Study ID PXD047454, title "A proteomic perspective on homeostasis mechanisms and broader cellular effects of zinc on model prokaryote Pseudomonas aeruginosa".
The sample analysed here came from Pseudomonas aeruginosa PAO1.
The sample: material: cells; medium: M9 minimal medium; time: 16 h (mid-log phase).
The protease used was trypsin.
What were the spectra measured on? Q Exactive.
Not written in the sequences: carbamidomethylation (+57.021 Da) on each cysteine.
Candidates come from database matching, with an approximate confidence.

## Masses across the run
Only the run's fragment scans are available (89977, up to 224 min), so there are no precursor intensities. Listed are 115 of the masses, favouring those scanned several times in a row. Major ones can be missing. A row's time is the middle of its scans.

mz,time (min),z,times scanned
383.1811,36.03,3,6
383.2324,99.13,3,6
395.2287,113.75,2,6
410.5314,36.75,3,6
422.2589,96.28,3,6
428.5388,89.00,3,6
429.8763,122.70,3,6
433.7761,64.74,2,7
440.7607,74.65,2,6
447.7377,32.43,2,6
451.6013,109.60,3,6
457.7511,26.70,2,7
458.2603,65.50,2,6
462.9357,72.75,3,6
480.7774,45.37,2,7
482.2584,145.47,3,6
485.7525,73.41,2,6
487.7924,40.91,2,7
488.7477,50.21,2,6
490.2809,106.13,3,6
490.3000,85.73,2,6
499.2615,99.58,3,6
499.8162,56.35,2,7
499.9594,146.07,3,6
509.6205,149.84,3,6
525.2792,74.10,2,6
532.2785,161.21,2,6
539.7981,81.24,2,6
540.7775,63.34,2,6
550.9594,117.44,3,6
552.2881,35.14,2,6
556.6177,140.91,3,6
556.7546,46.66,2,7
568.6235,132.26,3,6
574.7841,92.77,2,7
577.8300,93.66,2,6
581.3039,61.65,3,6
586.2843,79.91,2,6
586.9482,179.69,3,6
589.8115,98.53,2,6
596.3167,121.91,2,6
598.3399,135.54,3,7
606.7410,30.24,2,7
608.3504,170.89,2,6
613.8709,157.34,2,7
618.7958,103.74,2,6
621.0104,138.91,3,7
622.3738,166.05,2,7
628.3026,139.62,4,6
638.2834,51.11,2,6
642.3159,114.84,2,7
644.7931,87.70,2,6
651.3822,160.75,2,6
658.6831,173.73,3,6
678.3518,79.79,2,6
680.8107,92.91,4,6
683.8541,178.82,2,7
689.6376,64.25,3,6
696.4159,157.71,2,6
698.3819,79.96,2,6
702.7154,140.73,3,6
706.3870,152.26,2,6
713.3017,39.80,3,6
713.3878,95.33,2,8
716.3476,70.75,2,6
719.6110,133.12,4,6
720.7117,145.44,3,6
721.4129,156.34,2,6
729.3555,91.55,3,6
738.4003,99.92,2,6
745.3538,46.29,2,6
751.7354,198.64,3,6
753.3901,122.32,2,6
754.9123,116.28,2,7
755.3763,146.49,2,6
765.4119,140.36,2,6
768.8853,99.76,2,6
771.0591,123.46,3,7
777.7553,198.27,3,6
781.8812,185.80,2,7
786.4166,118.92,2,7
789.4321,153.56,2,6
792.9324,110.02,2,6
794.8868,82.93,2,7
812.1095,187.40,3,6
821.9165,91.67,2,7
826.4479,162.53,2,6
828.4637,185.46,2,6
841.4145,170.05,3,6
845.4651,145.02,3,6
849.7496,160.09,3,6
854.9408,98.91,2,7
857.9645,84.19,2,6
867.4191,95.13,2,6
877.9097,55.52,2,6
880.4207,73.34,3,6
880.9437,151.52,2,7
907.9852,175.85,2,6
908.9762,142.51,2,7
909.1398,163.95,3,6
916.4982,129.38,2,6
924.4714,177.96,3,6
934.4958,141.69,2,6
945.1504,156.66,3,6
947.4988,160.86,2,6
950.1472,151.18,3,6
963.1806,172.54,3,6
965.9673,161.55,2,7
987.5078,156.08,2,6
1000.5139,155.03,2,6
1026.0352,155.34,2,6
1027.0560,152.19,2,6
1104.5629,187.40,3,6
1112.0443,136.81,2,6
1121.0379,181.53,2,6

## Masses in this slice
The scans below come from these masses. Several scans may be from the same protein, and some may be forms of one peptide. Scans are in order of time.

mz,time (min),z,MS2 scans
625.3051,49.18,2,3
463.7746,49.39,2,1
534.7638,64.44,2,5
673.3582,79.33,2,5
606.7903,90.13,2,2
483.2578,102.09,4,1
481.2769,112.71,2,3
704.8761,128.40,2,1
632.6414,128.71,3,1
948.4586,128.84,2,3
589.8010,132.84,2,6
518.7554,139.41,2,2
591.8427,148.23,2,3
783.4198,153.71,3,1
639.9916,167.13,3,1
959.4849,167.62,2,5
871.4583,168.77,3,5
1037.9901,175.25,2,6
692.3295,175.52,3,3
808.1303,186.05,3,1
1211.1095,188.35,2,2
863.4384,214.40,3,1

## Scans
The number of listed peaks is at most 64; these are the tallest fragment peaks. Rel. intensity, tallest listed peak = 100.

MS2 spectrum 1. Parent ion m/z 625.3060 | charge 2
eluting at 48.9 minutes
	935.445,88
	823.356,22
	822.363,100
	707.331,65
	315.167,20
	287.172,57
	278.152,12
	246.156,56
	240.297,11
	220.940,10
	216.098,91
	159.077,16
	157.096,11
Peak labels: y8 (822.363) | b3 (216.098) | y9 (935.445) | y7 (707.331) | a4 (287.172) | y2 (246.156) | b4 (315.167) | b2 (159.077) | int GV (157.096)
Top hit: SAGVLDTSSADAR - 99%
Protein: UvrABC system protein A (uvrA, A0A367MHL8)

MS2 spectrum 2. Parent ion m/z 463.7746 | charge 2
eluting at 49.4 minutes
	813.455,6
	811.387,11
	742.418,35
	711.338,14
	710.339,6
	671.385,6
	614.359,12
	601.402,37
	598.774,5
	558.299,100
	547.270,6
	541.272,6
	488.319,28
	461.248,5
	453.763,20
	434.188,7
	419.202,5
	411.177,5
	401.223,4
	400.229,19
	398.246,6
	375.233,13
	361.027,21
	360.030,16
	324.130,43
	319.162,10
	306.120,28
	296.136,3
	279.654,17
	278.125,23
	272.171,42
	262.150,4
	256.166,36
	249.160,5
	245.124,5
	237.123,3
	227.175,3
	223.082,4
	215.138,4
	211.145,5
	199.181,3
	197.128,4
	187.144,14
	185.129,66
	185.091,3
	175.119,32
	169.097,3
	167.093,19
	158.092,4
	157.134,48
Peak labels: y5 (558.299) | b2 (185.129) | a2 (157.134) | b3 (256.166) | y7 (742.418) | y1 (175.119) | y5^2 (279.654) | y6 (671.385) | y5-NH3 (541.272) | y8 (813.455) | y4 (461.248) | int LP (211.145) | y1-NH3 (158.092) | int PA (169.097)
Top hit: LAALPANTR - 99%
Protein: Hydroxyacylglutathione hydrolase (gloB, Q9I2T1)
Likely also present: ITYIDGDK, 2+, precursor 462.74. Ions: b2 (215.138) | y3 (319.162) | y4 (434.188) | y5 (547.270) | y6 (710.339) | y7 (811.387)

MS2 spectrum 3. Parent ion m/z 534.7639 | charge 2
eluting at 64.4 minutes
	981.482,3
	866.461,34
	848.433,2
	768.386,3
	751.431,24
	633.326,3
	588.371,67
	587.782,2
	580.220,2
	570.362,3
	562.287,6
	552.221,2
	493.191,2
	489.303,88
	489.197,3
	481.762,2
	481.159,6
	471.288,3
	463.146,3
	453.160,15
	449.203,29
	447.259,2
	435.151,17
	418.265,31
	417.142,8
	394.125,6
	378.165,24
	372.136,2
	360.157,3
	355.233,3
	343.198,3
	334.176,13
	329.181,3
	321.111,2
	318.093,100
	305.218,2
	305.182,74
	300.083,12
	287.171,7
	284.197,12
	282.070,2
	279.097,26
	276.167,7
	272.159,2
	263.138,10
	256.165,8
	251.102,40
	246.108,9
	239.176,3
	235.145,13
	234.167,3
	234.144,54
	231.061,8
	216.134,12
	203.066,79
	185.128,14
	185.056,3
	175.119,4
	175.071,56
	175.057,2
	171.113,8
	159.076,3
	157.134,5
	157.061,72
Peak labels: b3 (318.093) | y5 (489.303) | b2 (203.066) | y3 (305.182) | y6 (588.371) | a2 (175.071) | y2 (234.144) | int DY-CO (251.102) | y8 (866.461) | y4 (418.265) | int DYVA (449.203) | int DY (279.097) | int DYV (378.165) | y7 (751.431) | a4 (453.160) | int AI (185.128) | int YVA (334.176) | int YV-CO (235.145) | y2-H2O (216.134) | b3-H2O (300.083) | int VAI (284.197) | int YV (263.138) | int AIA (256.165) | int VA (171.113) | int DD (231.061) | y3-H2O (287.171) | int DDY (394.125) | b4 (481.159) | int AI-CO (157.134) | b4-H2O (463.146) | int VAIA (355.233) | y9 (981.482) | int AS (159.076) | b2-H2O (185.056) | y6-H2O (570.362) | y5-H2O (471.288) | int AIAS (343.198) | b5 (580.220) | int YVAI (447.259) | int IAS (272.159) | int DDYV (493.191)
Top hit: SDDYVAIASK - 99%
Protein: Phosphoserine aminotransferase (serC, Q9HZ66)

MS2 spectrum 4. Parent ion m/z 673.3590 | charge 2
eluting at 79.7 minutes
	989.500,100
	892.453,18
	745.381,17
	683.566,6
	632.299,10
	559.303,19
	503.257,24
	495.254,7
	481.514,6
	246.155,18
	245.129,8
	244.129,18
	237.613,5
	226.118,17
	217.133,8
Peak labels: y9 (989.500) | y5 (503.257) | y10^2 (559.303) | int DK (244.129) | y8 (892.453) | y2 (246.155) | y7 (745.381) | y6 (632.299) | int PF (245.129) | int PF-CO (217.133) | y9^2 (495.254)
Top hit: LDKPFLEGAEAR - 99%
Protein: Phosphoserine aminotransferase (serC, Q9HZ66)

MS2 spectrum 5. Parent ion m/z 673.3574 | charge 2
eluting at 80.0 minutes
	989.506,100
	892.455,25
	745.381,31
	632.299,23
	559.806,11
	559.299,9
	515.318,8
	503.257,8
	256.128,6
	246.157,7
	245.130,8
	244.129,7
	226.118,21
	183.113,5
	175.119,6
Same precursor as scan 4 and at about the same time. Shared peaks include that scan's y2, y5, y6, y7, y8, y9 and y10^2.
Peak labels: y9 (989.506) | y7 (745.381) | y8 (892.455) | y6 (632.299) | y10^2 isotope (559.806) | y10^2 (559.299) | int PF (245.130) | y5 (503.257) | y2 (246.157) | int DK (244.129) | y1 (175.119)
Top hit: LDKPFLEGAEAR - 99%
Protein: Phosphoserine aminotransferase (serC, Q9HZ66)

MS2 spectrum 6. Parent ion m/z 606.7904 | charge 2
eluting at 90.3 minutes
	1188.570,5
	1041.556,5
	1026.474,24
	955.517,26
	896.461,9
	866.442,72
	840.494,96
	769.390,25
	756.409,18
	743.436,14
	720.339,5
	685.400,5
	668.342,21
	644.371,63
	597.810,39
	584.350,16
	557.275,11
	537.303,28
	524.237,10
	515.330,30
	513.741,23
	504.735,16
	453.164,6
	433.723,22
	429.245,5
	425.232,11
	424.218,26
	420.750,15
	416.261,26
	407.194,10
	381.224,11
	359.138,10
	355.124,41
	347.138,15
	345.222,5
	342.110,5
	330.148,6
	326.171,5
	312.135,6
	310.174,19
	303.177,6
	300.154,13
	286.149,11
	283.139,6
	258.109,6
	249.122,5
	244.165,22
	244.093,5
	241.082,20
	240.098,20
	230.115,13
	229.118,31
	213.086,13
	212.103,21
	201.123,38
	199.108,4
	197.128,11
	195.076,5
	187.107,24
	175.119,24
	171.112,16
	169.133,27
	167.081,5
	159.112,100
Peak labels: a2 (159.112) | y7 (866.442) | y4 (537.303) | y3 (424.218) | y6 (769.390) | b2 (187.107) | y8 (1026.474) | y8^2 (513.741) | y7^2 (433.723) | y5 (668.342) | y2 (310.174) | y8-H2O^2 (504.735) | b3 (347.138) | int PTMLN (557.275) | int CPT (359.138) | y3-NH3 (407.194) | int PTM (330.148) | int PTM-H2O (312.135) | int PTMLNY (720.339)
Top hit: SVCPTMLNYK - 99%
Protein: Phosphoserine aminotransferase (serC, Q9HZ66)
Likely also present: QEDPVEVLQR, 2+, precursor 606.81. Ions: y1 (175.119) | b2 (258.109) | y2 (303.177) | y3 (416.261) | y4 (515.330) | y5 (644.371) | y6 (743.436) | y7 (840.494) | y8 (955.517)

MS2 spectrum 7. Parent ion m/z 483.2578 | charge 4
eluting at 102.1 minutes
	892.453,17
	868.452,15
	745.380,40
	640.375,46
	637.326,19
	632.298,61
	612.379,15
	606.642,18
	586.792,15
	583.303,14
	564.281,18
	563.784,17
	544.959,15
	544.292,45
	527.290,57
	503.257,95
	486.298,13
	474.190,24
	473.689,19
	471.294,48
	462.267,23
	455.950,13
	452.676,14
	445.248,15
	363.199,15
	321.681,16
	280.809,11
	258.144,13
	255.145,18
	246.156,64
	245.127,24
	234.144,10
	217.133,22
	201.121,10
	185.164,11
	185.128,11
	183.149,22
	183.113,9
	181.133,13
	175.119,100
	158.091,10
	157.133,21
Against scan 4, this peptide measures about 584.30 Da heavier. Recurring here: that scan's y2, y5, y6, y7 and y8.
Peak labels: y1 (175.119) | y5 (503.257) | y2 (246.156) | y6 (632.298) | y14^3 (544.292) | y7 (745.380) | int PF (245.127) | int PF-CO (217.133) | a2 (157.133) | y8 (892.453) | b2 (185.128) | y1-NH3 (158.091)
Top hit: LADERLDKPFLEGAEAR - 99%
Protein: Phosphoserine aminotransferase (serC, Q9HZ66)

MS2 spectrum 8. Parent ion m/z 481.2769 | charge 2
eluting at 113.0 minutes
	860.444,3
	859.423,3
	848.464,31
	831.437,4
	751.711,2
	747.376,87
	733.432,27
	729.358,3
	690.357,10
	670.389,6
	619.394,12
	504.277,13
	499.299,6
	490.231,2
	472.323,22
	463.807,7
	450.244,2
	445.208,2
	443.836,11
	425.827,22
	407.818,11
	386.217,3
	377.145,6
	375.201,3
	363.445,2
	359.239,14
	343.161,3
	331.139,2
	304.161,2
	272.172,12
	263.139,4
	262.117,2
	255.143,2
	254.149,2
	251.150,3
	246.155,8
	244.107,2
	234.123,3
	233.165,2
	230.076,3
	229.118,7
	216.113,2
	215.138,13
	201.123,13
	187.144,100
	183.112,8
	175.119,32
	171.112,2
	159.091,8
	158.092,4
Peak labels: y1 (175.119) | y7 (848.464) | y6 (733.432) | y4 (472.323) | y3 (359.239) | a2 (201.123) | y5 (619.394) | y2 (246.155) | b2 (229.118) | int DNF (377.145) | y7-NH3 (831.437) | y1-NH3 (158.092) | int NFL (375.201) | b3 (343.161) | b4 (490.231)
Top hit: IDNFLIAR - 99%
Protein: Ribosomal large subunit pseudouridine synthase C (rluC, Q9HZM9)

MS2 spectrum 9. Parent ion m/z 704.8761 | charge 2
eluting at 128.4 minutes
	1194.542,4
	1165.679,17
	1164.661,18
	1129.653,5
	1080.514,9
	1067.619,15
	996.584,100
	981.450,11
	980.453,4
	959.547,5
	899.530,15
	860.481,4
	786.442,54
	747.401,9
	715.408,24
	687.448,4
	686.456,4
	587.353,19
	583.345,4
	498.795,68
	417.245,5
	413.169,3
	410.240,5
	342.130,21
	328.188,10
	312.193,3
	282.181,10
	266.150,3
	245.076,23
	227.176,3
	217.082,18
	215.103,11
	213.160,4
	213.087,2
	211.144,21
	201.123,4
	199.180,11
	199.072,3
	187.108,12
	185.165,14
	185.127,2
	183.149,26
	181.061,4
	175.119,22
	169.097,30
Peak labels: y9 (996.584) | y9^2 (498.795) | y7 (786.442) | int PA (169.097) | int PL-CO (183.149) | y6 (715.408) | b2 (245.076) | y1 (175.119) | int PL (211.144) | b3 (342.130) | y5 (587.353) | a2 (217.082) | y8 (899.530) | y10 (1067.619) | int LL-CO (199.180) | int APL (282.181) | int PLAQ (410.240) | y3 (417.245) | int PAP (266.150) | b4 (413.169) | int LL (227.176) | int LA (185.127)
Top hit: DEPAPLAQGLLER - 99%
Protein: Ribosomal large subunit pseudouridine synthase C (rluC, Q9HZM9)

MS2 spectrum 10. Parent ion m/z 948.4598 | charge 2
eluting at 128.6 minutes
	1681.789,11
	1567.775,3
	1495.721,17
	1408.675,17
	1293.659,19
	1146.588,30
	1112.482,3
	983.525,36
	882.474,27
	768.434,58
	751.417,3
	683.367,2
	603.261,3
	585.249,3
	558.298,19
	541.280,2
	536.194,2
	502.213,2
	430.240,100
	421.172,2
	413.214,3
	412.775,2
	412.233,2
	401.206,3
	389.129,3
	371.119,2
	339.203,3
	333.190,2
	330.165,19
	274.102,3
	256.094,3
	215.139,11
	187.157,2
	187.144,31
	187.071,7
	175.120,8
Peak labels: y4 (430.240) | y7 (768.434) | y9 (983.525) | a2 (187.144) | y10 (1146.588) | y8 (882.474) | y11 (1293.659) | y5 (558.298) | b3 (330.165) | y13 (1495.721) | y12 (1408.675) | b2 (215.139) | y15 (1681.789) | y1 (175.120) | int DA (187.071) | int DASD (389.129) | y4-NH3 (413.214) | int PIQ (339.203) | b6-H2O (585.249) | int DAS-H2O (256.094) | int DAS (274.102) | b6 (603.261) | b4 (401.206) | y7-NH3 (751.417) | int ASDF (421.172) | y3 (333.190) | y4-H2O (412.233)
Top hit: TIDASDFYTNPIQPSAR - 99%
Protein: Phosphoserine aminotransferase (serC, Q9HZ66)

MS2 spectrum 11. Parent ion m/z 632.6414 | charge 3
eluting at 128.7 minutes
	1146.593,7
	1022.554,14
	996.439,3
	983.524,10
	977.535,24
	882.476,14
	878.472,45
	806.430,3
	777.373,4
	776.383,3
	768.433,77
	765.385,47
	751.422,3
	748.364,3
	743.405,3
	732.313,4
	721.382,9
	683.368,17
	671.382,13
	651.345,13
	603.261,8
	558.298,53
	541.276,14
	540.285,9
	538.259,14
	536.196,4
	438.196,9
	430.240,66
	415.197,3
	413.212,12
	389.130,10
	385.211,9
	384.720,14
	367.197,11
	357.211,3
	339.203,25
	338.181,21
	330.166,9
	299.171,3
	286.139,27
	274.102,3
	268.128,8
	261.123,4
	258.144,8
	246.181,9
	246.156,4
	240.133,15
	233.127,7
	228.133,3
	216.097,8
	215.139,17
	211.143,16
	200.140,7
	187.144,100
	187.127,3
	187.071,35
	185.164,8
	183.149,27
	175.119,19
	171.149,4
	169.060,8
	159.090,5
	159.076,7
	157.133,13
The same neutral mass as scan 10, at another charge and at about the same time. Recurring here: scan 10's b6, y1, y4, y5, y7, y8, y9 and y10.
Peak labels: a2 (187.144) | y7 (768.433) | y4 (430.240) | y5 (558.298) | int DA (187.071) | int PI-CO (183.149) | int PIQ (339.203) | y1 (175.119) | b2 (215.139) | int PI (211.143) | y8 (882.476) | y5-NH3 (541.276) | y7^2 (384.720) | y6 (671.382) | y4-NH3 (413.212) | int DASD (389.130) | y9 (983.524) | b3 (330.166) | y5-H2O (540.285) | int TN (216.097) | b6 (603.261) | int AS (159.076) | y10 (1146.593) | b7-H2O (732.313) | y2 (246.156) | y13^2 (748.364) | int DAS (274.102)
Top hit: TIDASDFYTNPIQPSAR - 99%
Protein: Phosphoserine aminotransferase (serC, Q9HZ66)

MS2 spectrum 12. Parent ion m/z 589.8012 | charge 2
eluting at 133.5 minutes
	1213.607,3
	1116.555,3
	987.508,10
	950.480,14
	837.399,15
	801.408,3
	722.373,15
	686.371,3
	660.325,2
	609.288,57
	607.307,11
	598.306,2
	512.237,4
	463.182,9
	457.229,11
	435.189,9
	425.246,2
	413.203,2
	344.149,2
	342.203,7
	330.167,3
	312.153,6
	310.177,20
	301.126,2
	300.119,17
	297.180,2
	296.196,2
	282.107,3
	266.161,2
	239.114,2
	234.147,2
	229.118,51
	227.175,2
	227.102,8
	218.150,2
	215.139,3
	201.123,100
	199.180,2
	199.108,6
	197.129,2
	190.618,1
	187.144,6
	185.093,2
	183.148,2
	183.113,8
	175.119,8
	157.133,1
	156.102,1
Peak labels: a2 (201.123) | y5 (609.288) | b2 (229.118) | y2 (310.177) | int PSD (300.119) | y7 (837.399) | y6 (722.373) | y8 (950.480) | b4 (457.229) | int PSDY (463.182) | b3 (342.203) | y4 (512.237) | int PSD-H2O (282.107) | int LL-CO (199.180) | int LL (227.175) | int DIPS (413.203) | int PS (185.093)
Top hit: DLLDIPSDYK - 99%
Protein: Phosphoserine aminotransferase (serC, Q9HZ66)

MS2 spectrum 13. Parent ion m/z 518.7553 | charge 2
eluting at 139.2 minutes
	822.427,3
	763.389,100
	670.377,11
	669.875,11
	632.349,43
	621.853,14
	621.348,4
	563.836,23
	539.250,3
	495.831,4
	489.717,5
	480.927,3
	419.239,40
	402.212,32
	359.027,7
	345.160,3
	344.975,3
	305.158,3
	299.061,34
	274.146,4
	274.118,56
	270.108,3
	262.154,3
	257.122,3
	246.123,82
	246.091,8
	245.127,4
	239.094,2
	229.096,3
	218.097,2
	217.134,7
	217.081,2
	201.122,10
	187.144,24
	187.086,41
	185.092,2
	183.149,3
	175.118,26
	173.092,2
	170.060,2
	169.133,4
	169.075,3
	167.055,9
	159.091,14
Peak labels: y6 (763.389) | a2 (246.123) | b2 (274.118) | y5 (632.349) | y3 (419.239) | y3-NH3 (402.212) | y1 (175.118) | immonium W (159.091) | int MN (246.091) | int PF-CO (217.134) | int PF (245.127) | y2-NH3 (305.158) | int MNV (345.160) | int MN-CO (218.097)
Top hit: SWMNVPFR - 95%
Protein: Phosphoserine aminotransferase (serC, Q9HZ66)

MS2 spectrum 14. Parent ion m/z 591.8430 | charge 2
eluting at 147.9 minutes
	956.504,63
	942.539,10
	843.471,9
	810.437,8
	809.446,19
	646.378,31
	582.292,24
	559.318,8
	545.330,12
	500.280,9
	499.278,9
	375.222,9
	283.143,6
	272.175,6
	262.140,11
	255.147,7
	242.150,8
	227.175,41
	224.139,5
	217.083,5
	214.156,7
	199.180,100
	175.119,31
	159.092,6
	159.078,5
Peak labels: a2 (199.180) | y8 (956.504) | b2 (227.175) | y6 (646.378) | y7 (809.446) | y5 (545.330) | y2 (262.140) | y3 (375.222) | int TG (159.078)
Top hit: IIFYTGLIDK - 99%
Protein: UvrABC system protein A (uvrA, A0A367MHL8)

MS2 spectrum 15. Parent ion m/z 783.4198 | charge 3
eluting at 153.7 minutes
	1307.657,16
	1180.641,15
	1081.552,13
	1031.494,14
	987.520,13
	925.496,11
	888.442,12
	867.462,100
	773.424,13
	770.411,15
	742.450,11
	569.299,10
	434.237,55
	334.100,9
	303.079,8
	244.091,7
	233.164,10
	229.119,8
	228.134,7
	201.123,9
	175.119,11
Peak labels: y8 (867.462) | y8^2 (434.237) | y7 (770.411) | y10 (1081.552) | y1 (175.119) | int LD-CO (201.123) | int LD (229.119) | int VQ (228.134)
Top hit: TTPASPTTGVQLLDVPPELAGQR - 60%
Protein: Ribosomal large subunit pseudouridine synthase C (rluC, Q9HZM9), if the peptide is right

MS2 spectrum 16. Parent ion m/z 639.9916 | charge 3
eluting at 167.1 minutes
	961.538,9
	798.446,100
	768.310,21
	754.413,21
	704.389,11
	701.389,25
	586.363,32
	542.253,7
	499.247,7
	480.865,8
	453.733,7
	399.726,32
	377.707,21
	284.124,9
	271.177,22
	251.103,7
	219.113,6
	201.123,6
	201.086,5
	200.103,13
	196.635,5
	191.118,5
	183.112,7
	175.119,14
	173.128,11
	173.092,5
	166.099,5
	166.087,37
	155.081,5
Peak labels: y7 (798.446) | y7^2 (399.726) | y5 (586.363) | y6 (701.389) | b7 (768.310) | y1 (175.119) | int PDA (284.124) | b2 (219.113) | a2 (191.118) | int GP (155.081)
Top hit: AFNFCAGPAALPDAVLQR - 90%
Protein: Phosphoserine aminotransferase (serC, Q9HZ66)

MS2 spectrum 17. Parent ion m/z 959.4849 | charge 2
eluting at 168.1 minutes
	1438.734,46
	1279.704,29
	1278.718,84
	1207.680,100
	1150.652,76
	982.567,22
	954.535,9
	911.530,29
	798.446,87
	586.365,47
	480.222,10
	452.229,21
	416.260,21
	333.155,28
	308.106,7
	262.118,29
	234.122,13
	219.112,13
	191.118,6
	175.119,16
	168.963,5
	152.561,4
Same neutral mass as scan 16, in a different charge state. Recurring here: that scan's b2, y1, y5 and y7.
Peak labels: y12 (1207.680) | y7 (798.446) | y13 (1278.718) | y11 (1150.652) | y5 (586.365) | y14 (1438.734) | y8 (911.530) | int FN (262.118) | b3 (333.155) | y9 (982.567) | y3 (416.260) | a4 (452.229) | y1 (175.119) | b2 (219.112) | int FN-CO (234.122) | b4 (480.222) | int FC (308.106) | a2 (191.118)
Top hit: AFNFCAGPAALPDAVLQR - 99%
Protein: Phosphoserine aminotransferase (serC, Q9HZ66)

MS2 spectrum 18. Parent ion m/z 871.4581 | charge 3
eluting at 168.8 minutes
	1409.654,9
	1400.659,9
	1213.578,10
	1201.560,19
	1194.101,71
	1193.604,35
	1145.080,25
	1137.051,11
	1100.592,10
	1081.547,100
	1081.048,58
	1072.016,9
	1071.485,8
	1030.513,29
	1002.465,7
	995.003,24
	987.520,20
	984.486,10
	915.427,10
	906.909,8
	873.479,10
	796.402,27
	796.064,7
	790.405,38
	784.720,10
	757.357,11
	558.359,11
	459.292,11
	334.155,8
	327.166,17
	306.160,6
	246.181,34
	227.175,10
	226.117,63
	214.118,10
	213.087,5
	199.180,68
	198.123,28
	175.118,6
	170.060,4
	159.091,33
Peak labels: y19^2 isotope (1081.547) | y21^2 isotope (1194.101) | a2 (199.180) | int PQ (226.117) | y19^2 (1081.048) | y21^2 (1193.604) | y2 (246.181) | immonium W (159.091) | y18^2 (1030.513) | int PQ-CO (198.123) | y20^2 (1145.080) | y17^2 (995.003) | y8 (987.520) | int PQT (327.166) | y5 (558.359) | y4 (459.292) | b2 (227.175) | int VN (214.118) | y7 (873.479) | y21^3 (796.064) | int PD (213.087)
Top hit: LIPQTAAFRPDATGWNWEVNVVK - 90%
Protein: UvrABC system protein A (uvrA, A0A367MHL8)

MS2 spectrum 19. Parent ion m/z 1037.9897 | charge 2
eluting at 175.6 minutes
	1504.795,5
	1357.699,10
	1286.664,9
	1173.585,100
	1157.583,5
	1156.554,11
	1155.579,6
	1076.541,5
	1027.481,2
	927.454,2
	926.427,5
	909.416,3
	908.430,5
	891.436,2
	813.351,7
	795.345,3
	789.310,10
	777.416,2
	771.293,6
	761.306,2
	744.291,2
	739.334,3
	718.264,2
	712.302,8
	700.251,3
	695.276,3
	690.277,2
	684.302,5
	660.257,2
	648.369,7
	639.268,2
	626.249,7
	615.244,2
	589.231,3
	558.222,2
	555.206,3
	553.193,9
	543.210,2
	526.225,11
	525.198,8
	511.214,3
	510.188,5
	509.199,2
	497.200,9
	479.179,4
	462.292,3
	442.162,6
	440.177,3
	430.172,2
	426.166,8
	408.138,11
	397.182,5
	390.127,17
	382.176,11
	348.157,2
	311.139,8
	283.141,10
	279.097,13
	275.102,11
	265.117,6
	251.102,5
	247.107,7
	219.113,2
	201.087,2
Peak labels: y10 (1173.585) | b3-H2O (390.127) | int YD (279.097) | int PGQNE (526.225) | b3 (408.138) | b2-H2O (275.102) | int YFA (382.176) | y10-NH3 (1156.554) | b6 (789.310) | int PGQ (283.141) | y12 (1357.699) | y11 (1286.664) | b4-H2O (553.193) | int DYFA (497.200) | int DYF (426.166) | int YF (311.139) | int PGQNEW (712.302) | y5 (648.369) | a2 (265.117) | int YDY (442.162) | y10-H2O (1155.579) | b6-H2O (771.293) | int YD-CO (251.102) | int PGQN (397.182) | y13 (1504.795) | y9 (1076.541) | b5-H2O (700.251) | y4 (462.292) | int YDYF (589.231) | int FA (219.113) | a6 (761.306) | a5 (690.277) | int NEW (430.172) | y6 (777.416) | b5 (718.264)
Top hit: EYDYFAIPGQNEWTLTK - 99%
Protein: Phosphoserine aminotransferase (serC, Q9HZ66)

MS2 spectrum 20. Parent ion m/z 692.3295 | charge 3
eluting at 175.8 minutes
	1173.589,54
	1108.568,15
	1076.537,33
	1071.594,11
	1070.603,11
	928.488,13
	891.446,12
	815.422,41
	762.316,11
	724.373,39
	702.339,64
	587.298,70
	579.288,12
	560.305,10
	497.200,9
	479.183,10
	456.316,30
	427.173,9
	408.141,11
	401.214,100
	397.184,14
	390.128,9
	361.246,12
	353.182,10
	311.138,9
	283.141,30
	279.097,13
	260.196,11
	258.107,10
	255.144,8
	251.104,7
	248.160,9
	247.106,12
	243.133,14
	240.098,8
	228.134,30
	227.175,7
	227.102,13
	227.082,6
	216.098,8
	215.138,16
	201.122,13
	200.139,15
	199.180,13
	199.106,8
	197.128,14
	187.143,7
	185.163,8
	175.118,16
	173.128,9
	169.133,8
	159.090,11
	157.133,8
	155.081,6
The same neutral mass as scan 19, at another charge and at about the same time. Shared peaks include that scan's b3, y9 and y10.
Peak labels: y10^2 (587.298) | y10 (1173.589) | y9 (1076.537) | int PGQ (283.141) | int PGQN (397.184) | y3 (361.246) | y7 (891.446) | b3 (408.141) | immonium W (159.090) | y2 (248.160) | b3-H2O (390.128) | int DYFA (497.200)
Top hit: EYDYFAIPGQNEWTLTK - 90%
Protein: Phosphoserine aminotransferase (serC, Q9HZ66)

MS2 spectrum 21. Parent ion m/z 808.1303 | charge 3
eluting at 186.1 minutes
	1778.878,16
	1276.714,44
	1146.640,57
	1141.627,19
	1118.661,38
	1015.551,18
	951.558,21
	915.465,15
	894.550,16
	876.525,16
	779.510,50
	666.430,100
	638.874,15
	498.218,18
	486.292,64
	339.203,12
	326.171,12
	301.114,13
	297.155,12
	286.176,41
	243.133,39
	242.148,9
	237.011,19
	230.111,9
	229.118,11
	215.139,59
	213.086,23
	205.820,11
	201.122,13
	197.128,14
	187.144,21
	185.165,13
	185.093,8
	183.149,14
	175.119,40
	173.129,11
Peak labels: y6 (666.430) | a2 (215.139) | b10 (1146.640) | y7 (779.510) | y12 (1276.714) | y1 (175.119) | b2 (243.133) | int PD (213.086) | y9 (951.558) | int PDLGD (498.218) | b9-H2O (1015.551) | y8 (894.550) | y8-H2O (876.525) | y12^2 (638.874) | int DL-CO (201.122) | int LPD (326.171) | int DL (229.118) | int PD-CO (185.093)
Top hit: IEPRPLPETLPDLGDLPPLLAR - 90%
Protein: Single-stranded-DNA-specific exonuclease RecJ (recJ, Q9HXR7)

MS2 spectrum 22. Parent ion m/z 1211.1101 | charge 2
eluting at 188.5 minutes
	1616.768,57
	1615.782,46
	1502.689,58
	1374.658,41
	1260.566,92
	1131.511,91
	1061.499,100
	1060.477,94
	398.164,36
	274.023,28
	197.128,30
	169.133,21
Peak labels: y8 (1060.477) | y10 (1260.566) | y9 (1131.511) | y12 (1502.689) | y13 (1615.782) | int PDGQ (398.164) | b2 (197.128) | a2 (169.133)
Top hit: VPLPDGQVLELEAPVDEMWQR - 90%
Protein: Ribosomal large subunit pseudouridine synthase C (rluC, Q9HZM9)

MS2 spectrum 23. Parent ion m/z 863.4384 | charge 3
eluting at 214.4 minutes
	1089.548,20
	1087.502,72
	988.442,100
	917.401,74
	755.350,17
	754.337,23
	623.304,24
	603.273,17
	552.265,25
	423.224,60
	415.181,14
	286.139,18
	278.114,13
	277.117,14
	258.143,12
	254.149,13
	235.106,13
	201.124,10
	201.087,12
Peak labels: y8 (988.442) | y7 (917.401) | y9 (1087.502) | y3 (423.224) | y4 (552.265) | y5 (623.304) | y6 (754.337) | b11 (1089.548) | int GLD (286.139) | b6-NH3 (603.273) | int DAVE (415.181) | int EF (277.117) | int YN (278.114) | b3-H2O (254.149) | int AY (235.106) | int EA (201.087) | y2-H2O (258.143) | int SI (201.124)
Top hit: ASIYNALGLDAVEALVAYMAEFEK - 90%
Protein: Phosphoserine aminotransferase (serC, Q9HZ66)

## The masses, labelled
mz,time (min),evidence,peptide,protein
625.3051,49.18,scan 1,SAGVLDTSSADAR,uvrA
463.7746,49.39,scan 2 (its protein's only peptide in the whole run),LAALPANTR,gloB (rests on one peptide)
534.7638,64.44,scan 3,SDDYVAIASK,serC
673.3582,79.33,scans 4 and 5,LDKPFLEGAEAR,serC
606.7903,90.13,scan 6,SVCPTMLNYK,serC
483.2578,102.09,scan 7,LADERLDKPFLEGAEAR,serC
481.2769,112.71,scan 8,IDNFLIAR,rluC
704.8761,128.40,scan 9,DEPAPLAQGLLER,rluC
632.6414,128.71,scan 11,TIDASDFYTNPIQPSAR,serC
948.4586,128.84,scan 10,TIDASDFYTNPIQPSAR,serC
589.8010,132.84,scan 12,DLLDIPSDYK,serC
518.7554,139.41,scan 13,SWMNVPFR,serC
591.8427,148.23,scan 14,IIFYTGLIDK,uvrA
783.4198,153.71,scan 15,TTPASPTTGVQLLDVPPELAGQR (uncertain),"rluC, if the peptide is right"
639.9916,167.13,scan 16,AFNFCAGPAALPDAVLQR,serC
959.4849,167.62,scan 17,AFNFCAGPAALPDAVLQR,serC
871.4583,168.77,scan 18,LIPQTAAFRPDATGWNWEVNVVK,uvrA
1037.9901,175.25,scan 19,EYDYFAIPGQNEWTLTK,serC
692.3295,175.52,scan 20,EYDYFAIPGQNEWTLTK,serC
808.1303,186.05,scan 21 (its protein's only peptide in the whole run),IEPRPLPETLPDLGDLPPLLAR,recJ (rests on one peptide)
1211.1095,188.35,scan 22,VPLPDGQVLELEAPVDEMWQR,rluC
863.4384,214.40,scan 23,ASIYNALGLDAVEALVAYMAEFEK,serC

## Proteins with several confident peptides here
- Scans 1, 14 and 18: 3 peptides of UvrABC system protein A (uvrA, A0A367MHL8). These scans cover residues 64-76, 85-107 and 121-130 of its 614 residues.
- Scans 3, 4, 5, 6, 7, 10, 11, 12, 13, 16, 17, 19, 20 and 23: 10 peptides of Phosphoserine aminotransferase (serC, Q9HZ66). These scans cover residues 5-22, 44-53, 60-69, 125-141, 219-228, 278-319 and 335-358 of its 361 residues.
- Scans 8, 9 and 22: 3 peptides of Ribosomal large subunit pseudouridine synthase C (rluC, Q9HZM9). These scans cover residues 25-32, 80-92 and 291-311 of its 318 residues. Scan 15 may belong here too.